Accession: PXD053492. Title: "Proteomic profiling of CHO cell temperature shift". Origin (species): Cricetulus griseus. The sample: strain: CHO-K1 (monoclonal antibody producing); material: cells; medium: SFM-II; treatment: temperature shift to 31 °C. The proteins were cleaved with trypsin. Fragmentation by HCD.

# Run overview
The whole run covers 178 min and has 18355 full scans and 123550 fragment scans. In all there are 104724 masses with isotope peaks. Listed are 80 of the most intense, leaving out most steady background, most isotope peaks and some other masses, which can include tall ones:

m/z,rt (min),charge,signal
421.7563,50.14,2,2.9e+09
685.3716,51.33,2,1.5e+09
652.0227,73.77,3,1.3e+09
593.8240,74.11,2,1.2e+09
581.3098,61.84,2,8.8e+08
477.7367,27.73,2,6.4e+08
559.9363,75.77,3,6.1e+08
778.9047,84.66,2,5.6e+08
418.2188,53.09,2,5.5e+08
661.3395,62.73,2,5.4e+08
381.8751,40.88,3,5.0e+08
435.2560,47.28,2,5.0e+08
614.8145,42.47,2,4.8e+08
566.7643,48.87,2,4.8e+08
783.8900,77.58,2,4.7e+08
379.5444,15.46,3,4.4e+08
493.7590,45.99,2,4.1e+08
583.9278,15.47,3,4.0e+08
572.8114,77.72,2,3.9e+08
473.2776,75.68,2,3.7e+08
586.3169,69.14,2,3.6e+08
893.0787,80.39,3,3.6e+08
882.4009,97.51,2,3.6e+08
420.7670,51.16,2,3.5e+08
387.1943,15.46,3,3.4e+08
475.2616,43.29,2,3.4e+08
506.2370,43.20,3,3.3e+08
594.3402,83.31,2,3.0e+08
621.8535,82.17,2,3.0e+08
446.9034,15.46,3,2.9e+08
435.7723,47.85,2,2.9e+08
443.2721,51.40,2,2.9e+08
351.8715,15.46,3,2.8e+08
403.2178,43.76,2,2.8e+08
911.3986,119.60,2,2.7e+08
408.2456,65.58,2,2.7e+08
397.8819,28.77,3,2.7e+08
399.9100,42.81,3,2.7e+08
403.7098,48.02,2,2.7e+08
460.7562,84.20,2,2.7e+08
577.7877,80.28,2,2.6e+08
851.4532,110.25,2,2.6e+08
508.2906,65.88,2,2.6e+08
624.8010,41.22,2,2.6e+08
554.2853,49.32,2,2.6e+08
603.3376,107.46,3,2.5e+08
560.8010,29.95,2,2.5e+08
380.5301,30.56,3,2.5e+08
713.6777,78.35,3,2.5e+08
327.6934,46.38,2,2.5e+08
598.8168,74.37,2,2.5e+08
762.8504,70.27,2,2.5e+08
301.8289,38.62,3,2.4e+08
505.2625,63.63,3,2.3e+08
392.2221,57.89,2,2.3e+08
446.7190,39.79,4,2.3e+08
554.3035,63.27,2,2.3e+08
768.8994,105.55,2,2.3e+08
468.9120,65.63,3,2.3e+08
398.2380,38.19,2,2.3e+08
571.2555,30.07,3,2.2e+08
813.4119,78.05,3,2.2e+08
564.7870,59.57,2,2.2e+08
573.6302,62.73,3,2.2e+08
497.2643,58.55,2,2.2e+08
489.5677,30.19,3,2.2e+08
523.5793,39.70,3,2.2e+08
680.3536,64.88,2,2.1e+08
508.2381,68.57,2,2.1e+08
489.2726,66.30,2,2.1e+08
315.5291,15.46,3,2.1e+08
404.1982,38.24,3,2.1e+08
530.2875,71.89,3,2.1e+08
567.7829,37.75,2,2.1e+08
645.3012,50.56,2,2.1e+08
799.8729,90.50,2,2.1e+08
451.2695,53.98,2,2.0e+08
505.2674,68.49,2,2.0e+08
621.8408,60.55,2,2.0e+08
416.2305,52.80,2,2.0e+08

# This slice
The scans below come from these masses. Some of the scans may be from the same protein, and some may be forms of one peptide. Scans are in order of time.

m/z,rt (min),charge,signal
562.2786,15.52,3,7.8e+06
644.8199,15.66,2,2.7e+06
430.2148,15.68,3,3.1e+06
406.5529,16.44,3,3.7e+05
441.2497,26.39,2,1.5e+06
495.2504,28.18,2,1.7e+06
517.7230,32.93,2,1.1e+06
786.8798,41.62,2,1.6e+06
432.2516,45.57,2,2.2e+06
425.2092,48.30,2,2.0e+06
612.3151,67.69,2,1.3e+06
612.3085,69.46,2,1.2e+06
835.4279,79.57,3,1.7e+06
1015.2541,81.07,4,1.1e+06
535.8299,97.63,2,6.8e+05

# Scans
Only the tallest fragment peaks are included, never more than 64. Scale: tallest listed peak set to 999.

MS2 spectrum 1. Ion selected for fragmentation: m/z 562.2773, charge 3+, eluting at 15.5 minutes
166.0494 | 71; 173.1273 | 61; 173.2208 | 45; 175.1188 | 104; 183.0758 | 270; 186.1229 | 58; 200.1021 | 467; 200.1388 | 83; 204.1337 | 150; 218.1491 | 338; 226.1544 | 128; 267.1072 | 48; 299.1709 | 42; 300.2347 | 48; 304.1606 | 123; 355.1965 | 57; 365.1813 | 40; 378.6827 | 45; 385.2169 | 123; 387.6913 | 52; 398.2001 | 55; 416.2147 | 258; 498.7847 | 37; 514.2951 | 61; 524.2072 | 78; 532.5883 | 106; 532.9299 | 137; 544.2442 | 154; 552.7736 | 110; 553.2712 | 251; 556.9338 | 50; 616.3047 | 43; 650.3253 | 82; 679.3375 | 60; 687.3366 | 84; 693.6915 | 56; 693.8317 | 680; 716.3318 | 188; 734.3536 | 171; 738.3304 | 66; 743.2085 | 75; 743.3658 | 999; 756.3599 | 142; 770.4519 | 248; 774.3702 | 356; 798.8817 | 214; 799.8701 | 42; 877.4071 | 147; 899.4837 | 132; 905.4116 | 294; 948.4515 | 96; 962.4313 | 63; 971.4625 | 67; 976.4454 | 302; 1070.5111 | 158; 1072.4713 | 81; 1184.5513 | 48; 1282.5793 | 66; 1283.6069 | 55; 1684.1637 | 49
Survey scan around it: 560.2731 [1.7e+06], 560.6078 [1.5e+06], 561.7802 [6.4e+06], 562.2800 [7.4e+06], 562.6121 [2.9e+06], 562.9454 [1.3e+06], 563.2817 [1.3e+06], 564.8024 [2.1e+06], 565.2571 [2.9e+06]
Ion assignments: 204.1337 [y2 +GK], 416.2147 [y4 +PD], 693.8317 [y13++], 743.3658 [y14++ +V], 200.1021 [b2 +AQ], 299.1709 [b3 +V], 186.1229 [y2-H2O], 398.2001 [y4-H2O], 734.3536 [y14-H2O++], 798.8817 [y15-NH3++], 183.0758 [b2-NH3]
Match: AQVSARPQESSQPDGK (prob. 90%)
Source protein: Nucleolar protein 1 (Nop2, G3GUM9)

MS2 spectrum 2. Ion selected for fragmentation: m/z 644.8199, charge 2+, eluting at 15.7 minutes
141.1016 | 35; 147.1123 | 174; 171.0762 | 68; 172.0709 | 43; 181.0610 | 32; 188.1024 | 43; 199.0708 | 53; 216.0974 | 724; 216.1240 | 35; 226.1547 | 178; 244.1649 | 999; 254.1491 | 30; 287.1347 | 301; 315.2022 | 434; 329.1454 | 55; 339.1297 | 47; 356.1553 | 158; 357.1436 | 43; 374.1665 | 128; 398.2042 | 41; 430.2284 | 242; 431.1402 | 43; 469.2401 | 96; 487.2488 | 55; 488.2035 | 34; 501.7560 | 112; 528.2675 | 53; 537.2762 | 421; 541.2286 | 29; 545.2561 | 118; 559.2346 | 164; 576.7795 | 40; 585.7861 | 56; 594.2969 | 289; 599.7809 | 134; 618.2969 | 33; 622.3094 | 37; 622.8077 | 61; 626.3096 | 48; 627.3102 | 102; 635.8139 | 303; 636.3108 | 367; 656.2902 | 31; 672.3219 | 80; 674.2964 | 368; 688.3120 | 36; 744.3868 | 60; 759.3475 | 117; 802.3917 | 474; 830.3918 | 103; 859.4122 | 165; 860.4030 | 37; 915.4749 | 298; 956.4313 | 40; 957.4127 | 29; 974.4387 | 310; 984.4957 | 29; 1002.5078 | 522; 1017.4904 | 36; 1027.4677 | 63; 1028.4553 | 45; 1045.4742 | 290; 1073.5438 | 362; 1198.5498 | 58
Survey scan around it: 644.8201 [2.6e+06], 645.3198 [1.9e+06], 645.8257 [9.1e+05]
Ion assignments: 147.1123 [y1 +K], 244.1649 [y2 +P], 315.2022 [y3 +A], 430.2284 [y4 +D], 545.2561 [y5 +D], 674.2964 [y6 +E], 802.3917 [y7 +K], 915.4749 [y8 +L], 1002.5078 [y9 +S], 501.7560 [y9++], 1073.5438 [y10 +A], 537.2762 [y10++], 594.2969 [y11++ +N], 216.0974 [b2 +TN], 287.1347 [b3 +A], 374.1665 [b4 +S], 487.2488 [b5 +L], 744.3868 [b7 +KE], 859.4122 [b8 +D], 974.4387 [b9 +D], 1045.4742 [b10 +A], 226.1547 [y2-H2O], 656.2902 [y6-H2O], 984.4957 [y9-H2O], 528.2675 [y10-H2O++], 585.7861 [y11-NH3++], 199.0708 [b2-NH3], 356.1553 [b4-H2O], 357.1436 [b4-NH3], 469.2401 [b5-H2O], 956.4313 [b9-H2O], 957.4127 [b9-NH3], 1027.4677 [b10-H2O], 1028.4553 [b10-NH3], 188.1024 [a2], 635.8139 [precursor-H2O++], 636.3108 [precursor-NH3++], 431.1402 [int(EDDA)]
Match: TNASLKEDDAPK (prob. 99%)
Source protein: Nucleolar protein 1 (Nop2, G3GUM9)

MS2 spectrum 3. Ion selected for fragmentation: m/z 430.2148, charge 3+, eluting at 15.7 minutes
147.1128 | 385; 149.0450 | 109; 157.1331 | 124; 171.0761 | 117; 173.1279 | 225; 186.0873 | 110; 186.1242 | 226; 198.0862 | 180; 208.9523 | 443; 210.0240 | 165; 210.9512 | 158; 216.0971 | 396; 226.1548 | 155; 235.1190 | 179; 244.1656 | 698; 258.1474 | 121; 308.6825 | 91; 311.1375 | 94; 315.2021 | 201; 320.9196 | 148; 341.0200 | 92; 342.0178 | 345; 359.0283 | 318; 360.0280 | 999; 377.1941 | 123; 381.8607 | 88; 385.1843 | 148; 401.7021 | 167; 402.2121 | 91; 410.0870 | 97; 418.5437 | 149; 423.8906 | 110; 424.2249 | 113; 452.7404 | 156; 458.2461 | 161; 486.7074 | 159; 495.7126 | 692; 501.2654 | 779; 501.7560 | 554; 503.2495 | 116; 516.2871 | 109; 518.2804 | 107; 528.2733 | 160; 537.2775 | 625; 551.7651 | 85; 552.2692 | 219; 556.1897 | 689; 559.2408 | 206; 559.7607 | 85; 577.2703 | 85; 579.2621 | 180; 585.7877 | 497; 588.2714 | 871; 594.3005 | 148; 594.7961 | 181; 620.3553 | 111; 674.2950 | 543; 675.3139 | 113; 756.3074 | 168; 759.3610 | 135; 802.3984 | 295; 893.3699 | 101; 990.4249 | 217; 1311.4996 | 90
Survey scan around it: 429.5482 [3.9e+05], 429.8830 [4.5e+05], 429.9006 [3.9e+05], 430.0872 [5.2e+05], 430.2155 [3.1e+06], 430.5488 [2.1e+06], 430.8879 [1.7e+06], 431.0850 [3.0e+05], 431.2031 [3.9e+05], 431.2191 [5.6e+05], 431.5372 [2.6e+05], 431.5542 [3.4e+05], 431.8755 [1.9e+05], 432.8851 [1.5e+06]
The same neutral mass as scan 2, at another charge and at about the same time. Recurring here: scan 2's y1, y2, y3, y6, y7, y9++, y10++ and y11++.
Ion assignments: 147.1128 [y1 +K], 244.1656 [y2 +P], 315.2021 [y3 +A], 674.2950 [y6 +EDD], 802.3984 [y7 +K], 401.7021 [y7++], 458.2461 [y8++ +L], 501.7560 [y9++ +S], 537.2775 [y10++ +A], 594.3005 [y11++ +N], 216.0971 [b2 +TN], 226.1548 [y2-H2O], 528.2733 [y10-H2O++], 585.7877 [y11-NH3++], 198.0862 [b2-H2O]
Match: TNASLKEDDAPK (prob. 99%)
Source protein: Nucleolar protein 1 (Nop2, G3GUM9)

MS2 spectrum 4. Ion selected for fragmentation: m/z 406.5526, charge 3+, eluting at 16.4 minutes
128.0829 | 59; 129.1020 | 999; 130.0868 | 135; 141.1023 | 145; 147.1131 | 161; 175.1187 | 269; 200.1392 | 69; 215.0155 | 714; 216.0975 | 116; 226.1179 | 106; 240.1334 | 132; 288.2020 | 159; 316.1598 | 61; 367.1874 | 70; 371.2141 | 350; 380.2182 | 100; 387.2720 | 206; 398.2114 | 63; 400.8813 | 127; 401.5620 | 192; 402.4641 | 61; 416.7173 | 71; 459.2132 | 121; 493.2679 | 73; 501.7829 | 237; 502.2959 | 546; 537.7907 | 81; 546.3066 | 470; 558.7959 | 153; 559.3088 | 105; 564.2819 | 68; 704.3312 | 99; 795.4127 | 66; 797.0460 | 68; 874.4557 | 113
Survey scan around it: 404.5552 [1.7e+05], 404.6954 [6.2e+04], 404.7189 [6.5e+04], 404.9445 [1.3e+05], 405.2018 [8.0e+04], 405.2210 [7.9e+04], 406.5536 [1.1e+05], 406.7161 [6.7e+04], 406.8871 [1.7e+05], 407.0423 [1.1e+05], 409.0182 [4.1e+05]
Ion assignments: 175.1187 [y1 +R], 288.2020 [y2 +L], 387.2720 [y3 +V], 502.2959 [y4 +D], 380.2182 [y6++ +EK], 874.4557 [y7 +D], 501.7829 [y8++ +K], 558.7959 [y9++ +N], 216.0975 [b2 +TN], 459.2132 [b4 +KD], 371.2141 [y6-H2O++], 493.2679 [y8-NH3++], 400.8813 [precursor-NH3+++]
Match: TNKDEKDVLR (prob. 99%)
Source protein: Nucleolar protein 1 (Nop2, G3GUM9)

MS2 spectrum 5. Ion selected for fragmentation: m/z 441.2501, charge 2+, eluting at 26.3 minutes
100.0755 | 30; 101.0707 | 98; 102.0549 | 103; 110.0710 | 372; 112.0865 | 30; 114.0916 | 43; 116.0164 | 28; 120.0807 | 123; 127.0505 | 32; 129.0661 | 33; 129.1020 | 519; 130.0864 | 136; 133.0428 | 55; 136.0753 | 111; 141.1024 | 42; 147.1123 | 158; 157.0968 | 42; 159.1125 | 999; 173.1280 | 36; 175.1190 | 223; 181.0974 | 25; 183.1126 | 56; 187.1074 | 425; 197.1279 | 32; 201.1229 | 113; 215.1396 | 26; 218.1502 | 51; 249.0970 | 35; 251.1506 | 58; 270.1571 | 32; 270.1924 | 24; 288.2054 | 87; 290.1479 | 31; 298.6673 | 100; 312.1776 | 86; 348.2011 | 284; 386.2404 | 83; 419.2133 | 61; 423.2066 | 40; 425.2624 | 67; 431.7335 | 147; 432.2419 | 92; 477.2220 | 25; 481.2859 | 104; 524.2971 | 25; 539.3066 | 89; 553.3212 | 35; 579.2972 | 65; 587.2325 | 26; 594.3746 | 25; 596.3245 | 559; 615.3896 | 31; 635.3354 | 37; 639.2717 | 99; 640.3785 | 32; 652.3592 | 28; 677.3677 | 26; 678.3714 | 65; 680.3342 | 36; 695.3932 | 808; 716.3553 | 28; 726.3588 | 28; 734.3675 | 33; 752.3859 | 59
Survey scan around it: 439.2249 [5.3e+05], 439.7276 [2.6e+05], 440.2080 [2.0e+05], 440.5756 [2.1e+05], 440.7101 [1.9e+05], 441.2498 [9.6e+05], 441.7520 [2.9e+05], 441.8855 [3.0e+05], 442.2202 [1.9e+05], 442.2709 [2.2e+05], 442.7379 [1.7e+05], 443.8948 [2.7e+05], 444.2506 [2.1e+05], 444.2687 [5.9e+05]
Ion assignments: 175.1190 [y1 +R], 312.1776 [y2 +H], 425.2624 [y3 +L], 539.3066 [y4 +N], 270.1571 [y4++], 596.3245 [y5 +G], 298.6673 [y5++], 695.3932 [y6 +V], 348.2011 [y6++], 187.1074 [b2 +SV], 579.2972 [y5-NH3], 678.3714 [y6-NH3], 159.1125 [a2], 432.2419 [precursor-H2O++], 129.1020 [int(VG-CO)], 157.0968 [int(VG)], 251.1506 [int(LH)], 110.0710 [imm(H)], 112.0865 [imm(R-NH3)]
Match: SVVGNLHR (prob. 99%)
Source protein: Nucleolar protein 1 (Nop2, G3GUM9)

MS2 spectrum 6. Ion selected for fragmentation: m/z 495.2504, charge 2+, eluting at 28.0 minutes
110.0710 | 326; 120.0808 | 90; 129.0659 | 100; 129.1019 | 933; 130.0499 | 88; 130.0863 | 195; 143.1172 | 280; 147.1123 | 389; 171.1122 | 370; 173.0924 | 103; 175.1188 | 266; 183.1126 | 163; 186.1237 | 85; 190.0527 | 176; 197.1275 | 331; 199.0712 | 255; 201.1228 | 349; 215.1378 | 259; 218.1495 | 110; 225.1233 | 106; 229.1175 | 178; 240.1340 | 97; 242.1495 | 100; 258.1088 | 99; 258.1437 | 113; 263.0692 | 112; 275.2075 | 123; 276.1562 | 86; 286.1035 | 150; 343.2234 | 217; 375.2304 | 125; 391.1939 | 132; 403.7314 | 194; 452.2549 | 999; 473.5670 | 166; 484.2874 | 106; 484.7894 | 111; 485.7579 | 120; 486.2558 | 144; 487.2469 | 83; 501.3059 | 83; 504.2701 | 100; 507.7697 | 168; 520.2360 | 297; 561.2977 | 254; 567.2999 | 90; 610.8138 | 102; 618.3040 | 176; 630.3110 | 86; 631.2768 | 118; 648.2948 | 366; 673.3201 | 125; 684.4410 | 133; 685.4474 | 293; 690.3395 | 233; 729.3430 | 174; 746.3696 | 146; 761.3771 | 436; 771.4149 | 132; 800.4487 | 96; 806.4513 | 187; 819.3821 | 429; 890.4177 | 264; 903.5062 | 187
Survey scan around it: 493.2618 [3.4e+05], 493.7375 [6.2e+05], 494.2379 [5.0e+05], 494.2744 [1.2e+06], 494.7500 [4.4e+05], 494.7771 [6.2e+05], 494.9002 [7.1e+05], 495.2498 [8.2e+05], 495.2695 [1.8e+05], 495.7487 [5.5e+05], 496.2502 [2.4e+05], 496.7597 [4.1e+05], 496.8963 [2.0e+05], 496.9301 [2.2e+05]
Ion assignments: 175.1188 [y1 +R], 375.2304 [y3 +SI], 561.2977 [y5 +GE], 690.3395 [y6 +E], 819.3821 [y7 +E], 890.4177 [y8 +A], 171.1122 [b2 +VA], 487.2469 [y4-NH3], 143.1172 [a2]
Match: VAEEGESIR (prob. 90%)
Source protein: Eukaryotic translation initiation factor 4 gamma 3 isoform X1 (Eif4g3, A0A9J7GP77)

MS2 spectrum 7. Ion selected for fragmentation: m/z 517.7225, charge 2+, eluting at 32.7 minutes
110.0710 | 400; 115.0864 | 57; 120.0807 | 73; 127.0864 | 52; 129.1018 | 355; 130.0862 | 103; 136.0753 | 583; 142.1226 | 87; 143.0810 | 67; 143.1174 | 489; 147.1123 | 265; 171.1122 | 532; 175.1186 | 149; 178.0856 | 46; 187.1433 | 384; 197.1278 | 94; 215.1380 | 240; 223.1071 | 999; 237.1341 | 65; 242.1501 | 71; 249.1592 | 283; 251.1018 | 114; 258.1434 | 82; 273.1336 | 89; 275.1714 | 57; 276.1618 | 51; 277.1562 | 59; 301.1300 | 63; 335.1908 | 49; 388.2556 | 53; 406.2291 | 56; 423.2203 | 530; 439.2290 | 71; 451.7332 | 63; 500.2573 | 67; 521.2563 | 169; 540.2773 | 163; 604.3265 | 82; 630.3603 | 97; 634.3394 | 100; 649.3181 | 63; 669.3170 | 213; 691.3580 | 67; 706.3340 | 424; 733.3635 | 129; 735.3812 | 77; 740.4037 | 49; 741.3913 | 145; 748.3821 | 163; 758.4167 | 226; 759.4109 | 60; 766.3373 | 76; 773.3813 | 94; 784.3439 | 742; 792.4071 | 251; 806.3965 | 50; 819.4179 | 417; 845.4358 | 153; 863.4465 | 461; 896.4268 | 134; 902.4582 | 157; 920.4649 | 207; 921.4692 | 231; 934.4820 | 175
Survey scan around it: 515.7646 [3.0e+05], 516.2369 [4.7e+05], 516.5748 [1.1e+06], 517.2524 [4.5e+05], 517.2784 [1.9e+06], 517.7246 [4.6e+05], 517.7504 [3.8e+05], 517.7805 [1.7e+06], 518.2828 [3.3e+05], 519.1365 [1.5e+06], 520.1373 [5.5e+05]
Ion assignments: 175.1186 [y1 +R], 439.2290 [y3 +YT], 540.2773 [y4 +T], 669.3170 [y5 +E], 784.3439 [y6 +D], 251.1018 [b2 +SY], 766.3373 [y6-H2O], 223.1071 [a2], 136.0753 [imm(Y)]
Match: SYDETYTR (prob. 99%)
Source protein: Protein phosphatase 1 regulatory subunit (A0A8C2MD94)
Looks chimeric with: MGPGSSELQK (2+), giving 147.1123 [y1], 275.1714 [y2], 388.2556 [y3], 604.3265 [y5], 691.3580 [y6], 748.3821 [y7], 845.4358 [y8], 902.4582 [y9]

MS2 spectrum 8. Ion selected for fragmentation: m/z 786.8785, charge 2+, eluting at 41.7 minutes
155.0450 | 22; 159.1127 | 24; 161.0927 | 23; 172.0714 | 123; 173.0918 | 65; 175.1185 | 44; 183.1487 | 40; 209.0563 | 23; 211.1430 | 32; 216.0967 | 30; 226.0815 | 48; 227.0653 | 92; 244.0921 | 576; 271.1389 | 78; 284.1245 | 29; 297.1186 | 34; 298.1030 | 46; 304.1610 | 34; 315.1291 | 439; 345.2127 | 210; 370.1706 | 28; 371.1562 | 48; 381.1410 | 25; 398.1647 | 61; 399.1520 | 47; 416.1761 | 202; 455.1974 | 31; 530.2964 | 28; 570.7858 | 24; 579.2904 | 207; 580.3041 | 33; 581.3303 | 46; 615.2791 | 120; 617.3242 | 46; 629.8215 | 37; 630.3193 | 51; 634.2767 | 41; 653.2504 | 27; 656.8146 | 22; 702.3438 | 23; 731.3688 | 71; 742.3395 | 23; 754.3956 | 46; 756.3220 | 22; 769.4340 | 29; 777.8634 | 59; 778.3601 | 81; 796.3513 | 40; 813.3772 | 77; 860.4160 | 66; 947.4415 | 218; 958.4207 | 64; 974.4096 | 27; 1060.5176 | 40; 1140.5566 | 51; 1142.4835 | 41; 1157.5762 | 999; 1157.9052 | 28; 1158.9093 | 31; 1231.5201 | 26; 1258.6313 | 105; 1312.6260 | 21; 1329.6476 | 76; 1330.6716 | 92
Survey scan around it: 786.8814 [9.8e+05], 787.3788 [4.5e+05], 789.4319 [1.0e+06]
Ion assignments: 345.2127 [y3 +PTK], 530.2964 [y5 +GQ], 617.3242 [y6 +S], 731.3688 [y7 +N], 860.4160 [y8 +E], 947.4415 [y9 +S], 1060.5176 [y10 +L], 1157.5762 [y11 +P], 579.2904 [y11++], 1258.6313 [y12 +T], 629.8215 [y12++], 1329.6476 [y13 +A], 244.0921 [b2 +DQ], 315.1291 [b3 +A], 416.1761 [b4 +T], 1140.5566 [y11-NH3], 570.7858 [y11-NH3++], 1312.6260 [y13-NH3], 656.8146 [y13-NH3++], 226.0815 [b2-H2O], 227.0653 [b2-NH3], 297.1186 [b3-H2O], 298.1030 [b3-NH3], 398.1647 [b4-H2O], 399.1520 [b4-NH3], 216.0967 [a2], 777.8634 [precursor-H2O++], 778.3601 [precursor-NH3++], 173.0918 [int(AT)], 183.1487 [int(PL-CO)], 211.1430 [int(PL)], 370.1706 [int(SGQP)], 630.3193 [y12++ isotope]
Match: DQATPLSENSGQPTK (prob. 99%)
Source protein: Nucleolar protein 1 (Nop2, G3GUM9)

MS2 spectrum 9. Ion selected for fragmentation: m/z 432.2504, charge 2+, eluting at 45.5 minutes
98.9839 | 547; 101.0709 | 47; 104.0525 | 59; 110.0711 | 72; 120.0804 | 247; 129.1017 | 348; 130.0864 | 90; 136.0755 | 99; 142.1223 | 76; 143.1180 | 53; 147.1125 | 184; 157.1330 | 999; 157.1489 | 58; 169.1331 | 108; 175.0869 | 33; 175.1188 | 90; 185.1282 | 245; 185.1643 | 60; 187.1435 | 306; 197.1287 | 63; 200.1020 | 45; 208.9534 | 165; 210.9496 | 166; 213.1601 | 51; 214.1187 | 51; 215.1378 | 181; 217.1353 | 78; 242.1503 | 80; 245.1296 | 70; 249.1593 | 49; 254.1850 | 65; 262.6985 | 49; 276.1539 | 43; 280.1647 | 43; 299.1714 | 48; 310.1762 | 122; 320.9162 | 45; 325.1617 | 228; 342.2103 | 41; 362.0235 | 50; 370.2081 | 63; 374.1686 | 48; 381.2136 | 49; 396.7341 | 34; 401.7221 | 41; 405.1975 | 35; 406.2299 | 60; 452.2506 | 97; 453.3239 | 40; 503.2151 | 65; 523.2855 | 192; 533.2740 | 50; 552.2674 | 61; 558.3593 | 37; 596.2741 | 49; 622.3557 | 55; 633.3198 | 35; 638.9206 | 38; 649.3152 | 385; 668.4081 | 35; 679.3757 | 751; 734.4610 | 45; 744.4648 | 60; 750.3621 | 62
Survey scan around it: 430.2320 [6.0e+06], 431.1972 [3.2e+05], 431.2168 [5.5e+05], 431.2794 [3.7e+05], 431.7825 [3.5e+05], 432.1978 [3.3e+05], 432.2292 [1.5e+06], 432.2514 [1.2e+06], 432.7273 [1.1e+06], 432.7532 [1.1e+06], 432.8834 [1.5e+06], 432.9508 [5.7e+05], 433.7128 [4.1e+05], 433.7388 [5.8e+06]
Ion assignments: 147.1125 [y1 +K], 310.1762 [y2 +Y], 381.2136 [y3 +A], 452.2506 [y4 +A], 523.2855 [y5 +A], 622.3557 [y6 +V], 679.3757 [y7 +G], 396.7341 [y8++ +L], 185.1282 [b2 +AL], 242.1503 [b3 +G], 129.1017 [y1-H2O], 130.0864 [y1-NH3], 157.1330 [a2], 214.1187 [int(AAA)], 299.1714 [int(GVAA)], 136.0755 [imm(Y)]
Match: ALGVAAAYK (prob. 99%)
Source protein: 60S ribosomal protein L5 (I79_011482, G3HL96)
Looks chimeric with: ITPFEEK (2+), giving 215.1378 [b2], 276.1539 [y2], 405.1975 [y3], 552.2674 [y4], 649.3152 [y5], 750.3621 [y6]

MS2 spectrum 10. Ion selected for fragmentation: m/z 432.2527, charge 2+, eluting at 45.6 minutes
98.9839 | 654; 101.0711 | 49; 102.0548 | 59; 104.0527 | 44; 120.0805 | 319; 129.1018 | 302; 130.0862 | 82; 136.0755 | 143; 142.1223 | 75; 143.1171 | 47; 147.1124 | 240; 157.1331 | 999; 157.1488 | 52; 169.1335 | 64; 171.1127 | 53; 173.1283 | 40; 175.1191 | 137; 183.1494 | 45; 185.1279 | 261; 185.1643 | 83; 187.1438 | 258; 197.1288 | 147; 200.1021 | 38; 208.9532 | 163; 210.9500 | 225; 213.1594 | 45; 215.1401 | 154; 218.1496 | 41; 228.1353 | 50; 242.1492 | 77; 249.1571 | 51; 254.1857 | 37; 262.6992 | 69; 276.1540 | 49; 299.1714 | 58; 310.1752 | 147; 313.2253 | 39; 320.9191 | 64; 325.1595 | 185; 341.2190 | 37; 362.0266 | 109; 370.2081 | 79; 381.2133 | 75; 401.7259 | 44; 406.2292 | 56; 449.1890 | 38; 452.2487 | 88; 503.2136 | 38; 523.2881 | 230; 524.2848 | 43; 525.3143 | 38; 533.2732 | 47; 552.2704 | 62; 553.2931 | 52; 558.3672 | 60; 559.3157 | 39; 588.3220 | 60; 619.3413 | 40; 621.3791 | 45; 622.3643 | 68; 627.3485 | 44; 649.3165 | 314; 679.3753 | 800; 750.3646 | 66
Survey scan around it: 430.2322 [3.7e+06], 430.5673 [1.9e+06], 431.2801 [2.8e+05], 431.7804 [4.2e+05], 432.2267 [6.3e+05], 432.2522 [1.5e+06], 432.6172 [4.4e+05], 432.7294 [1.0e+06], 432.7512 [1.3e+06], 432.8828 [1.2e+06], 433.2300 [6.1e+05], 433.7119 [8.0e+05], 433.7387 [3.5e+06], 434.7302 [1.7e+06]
Same precursor as scan 9 and at about the same time. Shared peaks include that scan's b2, b3, y1, y2, y3, y4, y5 and y7.
Ion assignments: 147.1124 [y1 +K], 310.1752 [y2 +Y], 381.2133 [y3 +A], 452.2487 [y4 +A], 523.2881 [y5 +A], 679.3753 [y7 +GV], 185.1279 [b2 +AL], 242.1492 [b3 +G], 341.2190 [b4 +V], 129.1018 [y1-H2O], 130.0862 [y1-NH3], 157.1331 [a2], 313.2253 [a4], 228.1353 [int(GVA)], 299.1714 [int(GVAA)], 136.0755 [imm(Y)]
Match: ALGVAAAYK (prob. 99%)
Source protein: 60S ribosomal protein L5 (I79_011482, G3HL96)

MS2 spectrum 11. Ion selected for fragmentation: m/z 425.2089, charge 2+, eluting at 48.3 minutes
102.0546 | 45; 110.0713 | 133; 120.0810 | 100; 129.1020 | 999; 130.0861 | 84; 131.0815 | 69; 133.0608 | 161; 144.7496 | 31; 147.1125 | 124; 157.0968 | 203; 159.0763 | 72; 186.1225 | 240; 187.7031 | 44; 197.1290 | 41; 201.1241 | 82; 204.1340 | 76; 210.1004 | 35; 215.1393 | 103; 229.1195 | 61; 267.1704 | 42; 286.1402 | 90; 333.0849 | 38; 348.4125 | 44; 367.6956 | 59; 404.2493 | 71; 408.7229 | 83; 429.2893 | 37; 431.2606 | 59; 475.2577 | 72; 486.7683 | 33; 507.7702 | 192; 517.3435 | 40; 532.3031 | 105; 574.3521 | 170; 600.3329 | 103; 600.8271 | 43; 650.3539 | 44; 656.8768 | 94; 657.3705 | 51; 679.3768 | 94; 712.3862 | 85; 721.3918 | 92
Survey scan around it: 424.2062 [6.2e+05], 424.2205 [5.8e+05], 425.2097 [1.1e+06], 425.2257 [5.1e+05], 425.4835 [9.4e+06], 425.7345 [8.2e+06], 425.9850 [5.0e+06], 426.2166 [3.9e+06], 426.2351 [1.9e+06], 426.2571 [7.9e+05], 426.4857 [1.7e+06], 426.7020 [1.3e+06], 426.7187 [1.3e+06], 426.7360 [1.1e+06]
Ion assignments: 147.1125 [y1 +K], 204.1340 [y2 +G], 404.2493 [y4 +SL], 574.3521 [y6 +GL], 367.6956 [y7++ +C(cam)], 333.0849 [b3 +DC(cam)G], 129.1020 [y1-H2O], 130.0861 [y1-NH3], 186.1225 [y2-H2O]
Match: DC(cam)GLSLGK (prob. 90%)
Source protein: Nucleolar protein 1 (Nop2, G3GUM9)

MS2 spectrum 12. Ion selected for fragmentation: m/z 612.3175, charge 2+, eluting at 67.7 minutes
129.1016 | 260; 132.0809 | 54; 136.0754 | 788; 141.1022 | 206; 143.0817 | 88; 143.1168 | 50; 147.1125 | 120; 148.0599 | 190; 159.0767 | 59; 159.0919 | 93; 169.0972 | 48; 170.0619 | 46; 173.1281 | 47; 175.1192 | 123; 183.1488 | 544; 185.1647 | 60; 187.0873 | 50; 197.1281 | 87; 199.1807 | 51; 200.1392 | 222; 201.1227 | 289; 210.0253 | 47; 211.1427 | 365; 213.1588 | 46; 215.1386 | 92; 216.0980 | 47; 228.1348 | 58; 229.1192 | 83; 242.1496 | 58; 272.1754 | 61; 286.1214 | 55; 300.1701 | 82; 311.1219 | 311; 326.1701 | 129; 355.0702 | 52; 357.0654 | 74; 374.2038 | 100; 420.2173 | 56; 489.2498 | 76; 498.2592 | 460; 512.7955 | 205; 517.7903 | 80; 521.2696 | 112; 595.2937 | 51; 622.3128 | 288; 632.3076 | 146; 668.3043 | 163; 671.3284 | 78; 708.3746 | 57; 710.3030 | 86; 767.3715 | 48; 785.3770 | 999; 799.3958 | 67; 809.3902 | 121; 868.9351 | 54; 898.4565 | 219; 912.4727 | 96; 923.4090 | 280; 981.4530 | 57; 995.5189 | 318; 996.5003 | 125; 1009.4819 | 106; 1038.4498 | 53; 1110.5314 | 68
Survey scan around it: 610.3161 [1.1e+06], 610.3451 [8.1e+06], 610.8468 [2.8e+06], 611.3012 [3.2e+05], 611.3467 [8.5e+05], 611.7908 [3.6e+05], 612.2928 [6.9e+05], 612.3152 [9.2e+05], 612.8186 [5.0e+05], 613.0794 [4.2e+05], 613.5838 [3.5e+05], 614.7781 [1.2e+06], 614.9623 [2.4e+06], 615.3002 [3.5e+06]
Ion assignments: 175.1192 [y1 +R], 420.2173 [y4 +SAS], 521.2696 [y5 +T], 622.3128 [y6 +T], 785.3770 [y7 +Y], 898.4565 [y8 +I], 995.5189 [y9 +P], 498.2592 [y9++], 229.1192 [b2 +DL], 326.1701 [b3 +P], 767.3715 [y7-H2O], 489.2498 [y9-H2O++], 201.1227 [a2], 159.0767 [int(SA)], 183.1488 [int(LP-CO)], 211.1427 [int(LP)], 374.2038 [int(PIY)], 136.0754 [imm(Y)]
Match: DLPIYTTSASR (prob. 99%)
Source protein: Palmitoyltransferase (Zdhhc20, A0A8C2M959)

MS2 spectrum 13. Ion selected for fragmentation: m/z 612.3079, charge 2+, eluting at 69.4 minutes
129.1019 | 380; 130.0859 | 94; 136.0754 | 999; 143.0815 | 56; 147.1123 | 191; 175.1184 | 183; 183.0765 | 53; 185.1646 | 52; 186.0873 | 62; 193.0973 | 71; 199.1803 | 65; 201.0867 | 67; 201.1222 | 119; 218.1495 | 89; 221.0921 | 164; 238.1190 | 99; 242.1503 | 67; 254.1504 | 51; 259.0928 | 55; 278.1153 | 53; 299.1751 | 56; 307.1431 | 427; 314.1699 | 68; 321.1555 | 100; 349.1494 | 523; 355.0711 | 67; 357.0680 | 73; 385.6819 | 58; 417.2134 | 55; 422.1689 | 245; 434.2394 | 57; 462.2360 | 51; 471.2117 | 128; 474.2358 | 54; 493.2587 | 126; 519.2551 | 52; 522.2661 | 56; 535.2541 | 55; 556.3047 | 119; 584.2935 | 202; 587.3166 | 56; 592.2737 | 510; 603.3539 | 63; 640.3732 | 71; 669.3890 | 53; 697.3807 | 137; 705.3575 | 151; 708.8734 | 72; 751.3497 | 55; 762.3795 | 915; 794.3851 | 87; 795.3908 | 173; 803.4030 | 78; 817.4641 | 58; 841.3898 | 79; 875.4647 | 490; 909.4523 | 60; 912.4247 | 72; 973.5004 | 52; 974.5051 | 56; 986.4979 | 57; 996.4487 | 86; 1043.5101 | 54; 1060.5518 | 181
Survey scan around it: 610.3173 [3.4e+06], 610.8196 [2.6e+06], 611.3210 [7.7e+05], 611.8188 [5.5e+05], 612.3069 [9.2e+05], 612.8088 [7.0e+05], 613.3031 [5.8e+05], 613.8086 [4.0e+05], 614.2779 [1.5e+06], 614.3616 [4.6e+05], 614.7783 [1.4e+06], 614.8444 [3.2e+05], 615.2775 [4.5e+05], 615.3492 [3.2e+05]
Ion assignments: 147.1123 [y1 +K], 307.1431 [y2 +C(cam)], 422.1689 [y3 +D], 535.2541 [y4 +I], 592.2737 [y5 +G], 705.3575 [y6 +L], 762.3795 [y7 +G], 875.4647 [y8 +L], 1060.5518 [y10 +GQ], 221.0921 [b2 +YG], 349.1494 [b3 +Q], 462.2360 [b4 +L], 519.2551 [b5 +G], 129.1019 [y1-H2O], 130.0859 [y1-NH3], 986.4979 [y9-NH3], 493.2587 [y9-H2O++], 1043.5101 [y10-NH3], 522.2661 [y10-NH3++], 193.0973 [a2], 321.1555 [a3], 434.2394 [a4], 186.0873 [int(GQ)], 242.1503 [int(QL)], 136.0754 [imm(Y)]
Match: YGQLGLGIDC(cam)K (prob. 99%)
Source protein: Probable E3 ubiquitin-protein ligase HERC4 (Herc4, A0A8C2LZF6)

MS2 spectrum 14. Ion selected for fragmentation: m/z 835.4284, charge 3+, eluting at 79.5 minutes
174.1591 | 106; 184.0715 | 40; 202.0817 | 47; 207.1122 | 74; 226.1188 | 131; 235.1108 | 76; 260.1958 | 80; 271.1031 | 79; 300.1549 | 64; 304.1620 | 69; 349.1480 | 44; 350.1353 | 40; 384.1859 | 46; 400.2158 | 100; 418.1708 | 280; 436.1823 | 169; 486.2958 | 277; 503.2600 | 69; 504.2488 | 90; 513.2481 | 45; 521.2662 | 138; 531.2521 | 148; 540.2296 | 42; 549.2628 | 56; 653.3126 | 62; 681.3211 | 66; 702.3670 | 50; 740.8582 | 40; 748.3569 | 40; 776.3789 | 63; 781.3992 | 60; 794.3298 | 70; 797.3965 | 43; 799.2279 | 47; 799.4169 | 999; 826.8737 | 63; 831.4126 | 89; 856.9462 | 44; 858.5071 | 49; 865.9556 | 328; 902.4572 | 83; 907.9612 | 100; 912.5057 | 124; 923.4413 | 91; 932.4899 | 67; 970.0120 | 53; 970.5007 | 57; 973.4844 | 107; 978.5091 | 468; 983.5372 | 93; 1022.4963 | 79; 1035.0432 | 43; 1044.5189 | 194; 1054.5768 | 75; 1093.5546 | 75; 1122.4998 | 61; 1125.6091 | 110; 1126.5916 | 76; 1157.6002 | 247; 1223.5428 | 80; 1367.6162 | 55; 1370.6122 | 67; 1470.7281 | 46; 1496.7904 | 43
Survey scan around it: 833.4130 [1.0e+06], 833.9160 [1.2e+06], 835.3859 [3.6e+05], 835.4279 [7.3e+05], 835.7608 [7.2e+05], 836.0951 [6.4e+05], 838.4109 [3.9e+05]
Ion assignments: 260.1958 [y2 +LK], 486.2958 [y4 +PE], 702.3670 [y6 +SE], 799.4169 [y7 +P], 400.2158 [y7++], 912.5057 [y8 +I], 983.5372 [y9 +A], 1054.5768 [y10 +A], 1125.6091 [y11 +A], 1496.7904 [y15], 865.9556 [y17++ +PH], 978.5091 [y19++ +PQ], 1035.0432 [y20++ +I], 235.1108 [b2 +FS], 349.1480 [b3 +N], 436.1823 [b4 +S], 549.2628 [b5 +I], 781.3992 [y7-H2O], 856.9462 [y17-H2O++], 970.0120 [y19-NH3++], 1126.5916 [y22-H2O++], 418.1708 [b4-H2O], 531.2521 [b5-H2O], 681.3211 [b13-H2O++], 207.1122 [a2], 521.2662 [a5], 184.0715 [int(SN-H2O)], 202.0817 [int(SN)], 226.1188 [int(PQ)], 540.2296 [int(PSEPE)], 653.3126 [int(PSEPEL)]
Match: FSNSIPQPHTGNVAAAIPSEPELK (prob. 99%)
Source protein: Nucleolar protein 1 (Nop2, G3GUM9)
Looks chimeric with: VAEFTTNLMEEEEK (2+), giving 300.1549 [b3], 1122.4998 [y9], 1223.5428 [y10], 1370.6122 [y11]

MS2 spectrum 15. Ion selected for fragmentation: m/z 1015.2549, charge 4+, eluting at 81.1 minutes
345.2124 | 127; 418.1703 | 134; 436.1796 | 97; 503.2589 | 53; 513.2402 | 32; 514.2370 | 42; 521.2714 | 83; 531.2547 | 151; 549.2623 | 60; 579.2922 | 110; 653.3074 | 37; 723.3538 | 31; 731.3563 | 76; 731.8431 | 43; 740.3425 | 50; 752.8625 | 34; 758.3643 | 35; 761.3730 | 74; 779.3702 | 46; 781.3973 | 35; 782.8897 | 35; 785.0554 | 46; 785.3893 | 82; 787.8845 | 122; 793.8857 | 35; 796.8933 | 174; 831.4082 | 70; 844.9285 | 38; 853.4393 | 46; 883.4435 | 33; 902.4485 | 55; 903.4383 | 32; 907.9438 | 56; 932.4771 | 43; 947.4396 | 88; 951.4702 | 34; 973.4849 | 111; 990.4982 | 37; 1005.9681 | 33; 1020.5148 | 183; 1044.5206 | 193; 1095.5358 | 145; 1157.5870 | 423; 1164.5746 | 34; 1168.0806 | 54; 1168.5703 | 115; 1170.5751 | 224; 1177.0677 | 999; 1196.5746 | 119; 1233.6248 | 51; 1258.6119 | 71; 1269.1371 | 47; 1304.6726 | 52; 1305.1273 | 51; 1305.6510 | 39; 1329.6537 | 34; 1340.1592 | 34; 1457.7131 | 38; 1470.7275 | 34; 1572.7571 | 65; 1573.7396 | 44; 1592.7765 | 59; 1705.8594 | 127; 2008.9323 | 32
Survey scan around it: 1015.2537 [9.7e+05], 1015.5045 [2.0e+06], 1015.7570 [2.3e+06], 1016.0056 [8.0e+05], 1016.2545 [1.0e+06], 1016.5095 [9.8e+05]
Against scan 14, the neutral mass is about 1553.73 Da heavier. Recurring here: that scan's b4 and b5. Shifted by that mass, divided by the ion's charge: that scan's y7++ to 1177.0677 (y22++ here).
Ion assignments: 345.2124 [y3 +PTK], 731.3563 [y7], 947.4396 [y9 +SE], 1157.5870 [y11 +PL], 579.2922 [y11++], 1258.6119 [y12 +T], 1329.6537 [y13 +A], 1457.7131 [y14 +Q], 1572.7571 [y15 +D], 1020.5148 [y19++], 1177.0677 [y22++ +PSE], 785.0554 [y22+++], 1233.6248 [y23++ +I], 1269.1371 [y24++ +A], 1304.6726 [y25++ +A], 1340.1592 [y26++ +A], 1095.5358 [y32+++], 1170.5751 [y34+++ +PQ], 436.1796 [b4], 549.2623 [b5 +I], 761.3730 [b15++], 1592.7765 [b16 +A], 796.8933 [b16++], 1705.8594 [b17 +I], 853.4393 [b17++], 1168.0806 [y22-H2O++], 1168.5703 [y22-NH3++], 418.1703 [b4-H2O], 531.2547 [b5-H2O], 990.4982 [b9-H2O], 752.8625 [b15-NH3++], 787.8845 [b16-H2O++], 844.9285 [b17-NH3++], 521.2714 [a5], 653.3074 [int(PSEPEL)], 785.3893 [y22+++ isotope]
Match: FSNSIPQPHTGNVAAAIPSEPELKDQATPLSENSGQPTK (prob. 90%)
Source protein: Nucleolar protein 1 (Nop2, G3GUM9)

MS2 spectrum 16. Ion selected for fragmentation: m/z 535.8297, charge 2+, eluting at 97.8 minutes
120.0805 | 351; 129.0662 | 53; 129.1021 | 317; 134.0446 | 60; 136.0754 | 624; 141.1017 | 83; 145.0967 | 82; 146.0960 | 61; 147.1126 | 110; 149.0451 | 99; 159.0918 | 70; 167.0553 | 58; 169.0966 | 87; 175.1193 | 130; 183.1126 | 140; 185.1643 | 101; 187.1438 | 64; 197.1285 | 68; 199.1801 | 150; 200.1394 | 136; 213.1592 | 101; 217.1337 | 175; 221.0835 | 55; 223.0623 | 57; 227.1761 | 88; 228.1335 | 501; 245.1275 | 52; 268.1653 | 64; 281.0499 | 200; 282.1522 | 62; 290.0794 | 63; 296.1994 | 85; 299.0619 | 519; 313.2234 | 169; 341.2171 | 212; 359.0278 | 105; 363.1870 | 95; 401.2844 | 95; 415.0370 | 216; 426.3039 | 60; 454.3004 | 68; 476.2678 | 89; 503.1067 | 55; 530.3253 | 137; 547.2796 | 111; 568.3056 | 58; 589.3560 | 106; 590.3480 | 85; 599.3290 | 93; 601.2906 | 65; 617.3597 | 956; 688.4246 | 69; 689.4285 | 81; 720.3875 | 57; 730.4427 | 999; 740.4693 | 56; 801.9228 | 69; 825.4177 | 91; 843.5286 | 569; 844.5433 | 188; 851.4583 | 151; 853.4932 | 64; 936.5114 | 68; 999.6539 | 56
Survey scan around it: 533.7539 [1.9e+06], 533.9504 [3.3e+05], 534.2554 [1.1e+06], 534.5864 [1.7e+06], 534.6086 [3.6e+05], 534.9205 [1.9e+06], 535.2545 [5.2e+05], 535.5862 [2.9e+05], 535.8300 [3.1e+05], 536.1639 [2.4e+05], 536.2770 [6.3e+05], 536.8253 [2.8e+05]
Ion assignments: 175.1193 [y1 +R], 401.2844 [y3 +IL], 530.3253 [y4 +E], 617.3597 [y5 +S], 730.4427 [y6 +L], 843.5286 [y7 +L], 129.0662 [b2 +AG], 228.1335 [b3 +V], 341.2171 [b4 +L], 454.3004 [b5 +L], 200.1394 [a3], 313.2234 [a4], 426.3039 [a5]
Match: AGVLLSEILR (prob. 99%)
Source protein: Eukaryotic translation initiation factor 4 gamma 3 isoform X1 (Eif4g3, A0A9J7GP77)

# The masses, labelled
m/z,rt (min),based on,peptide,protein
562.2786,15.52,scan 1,AQVSARPQESSQPDGK,Nop2
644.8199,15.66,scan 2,TNASLKEDDAPK,Nop2
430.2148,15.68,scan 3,TNASLKEDDAPK,Nop2
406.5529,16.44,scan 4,TNKDEKDVLR,Nop2
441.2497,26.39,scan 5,SVVGNLHR,Nop2
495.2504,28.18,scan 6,VAEEGESIR,Eif4g3
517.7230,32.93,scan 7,SYDETYTR,Protein phosphatase 1 regulatory subunit (A0A8C2MD94)
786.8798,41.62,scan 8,DQATPLSENSGQPTK,Nop2
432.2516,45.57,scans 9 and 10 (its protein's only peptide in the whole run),ALGVAAAYK,60S ribosomal protein L5 (G3HL96) (rests on one peptide)
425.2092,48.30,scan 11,DC(cam)GLSLGK,Nop2
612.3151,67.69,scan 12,DLPIYTTSASR,Zdhhc20
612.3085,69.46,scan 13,YGQLGLGIDC(cam)K,Herc4
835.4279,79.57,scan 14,FSNSIPQPHTGNVAAAIPSEPELK,Nop2
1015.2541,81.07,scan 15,FSNSIPQPHTGNVAAAIPSEPELKDQATPLSENSGQPTK,Nop2
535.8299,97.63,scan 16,AGVLLSEILR,Eif4g3

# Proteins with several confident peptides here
- Scans 1, 2, 3, 4, 5, 8, 11, 14 and 15: 8 peptides of Nucleolar protein 1 (Nop2, G3GUM9). These scans cover residues 406-413, 459-468, 569-607, 651-666, 723-730 and 748-759 of its 790 residues.
- Scans 6 and 16: 2 peptides of Eukaryotic translation initiation factor 4 gamma 3 isoform X1 (Eif4g3, A0A9J7GP77). These scans cover residues 494-502 and 1394-1403 of its 1627 residues.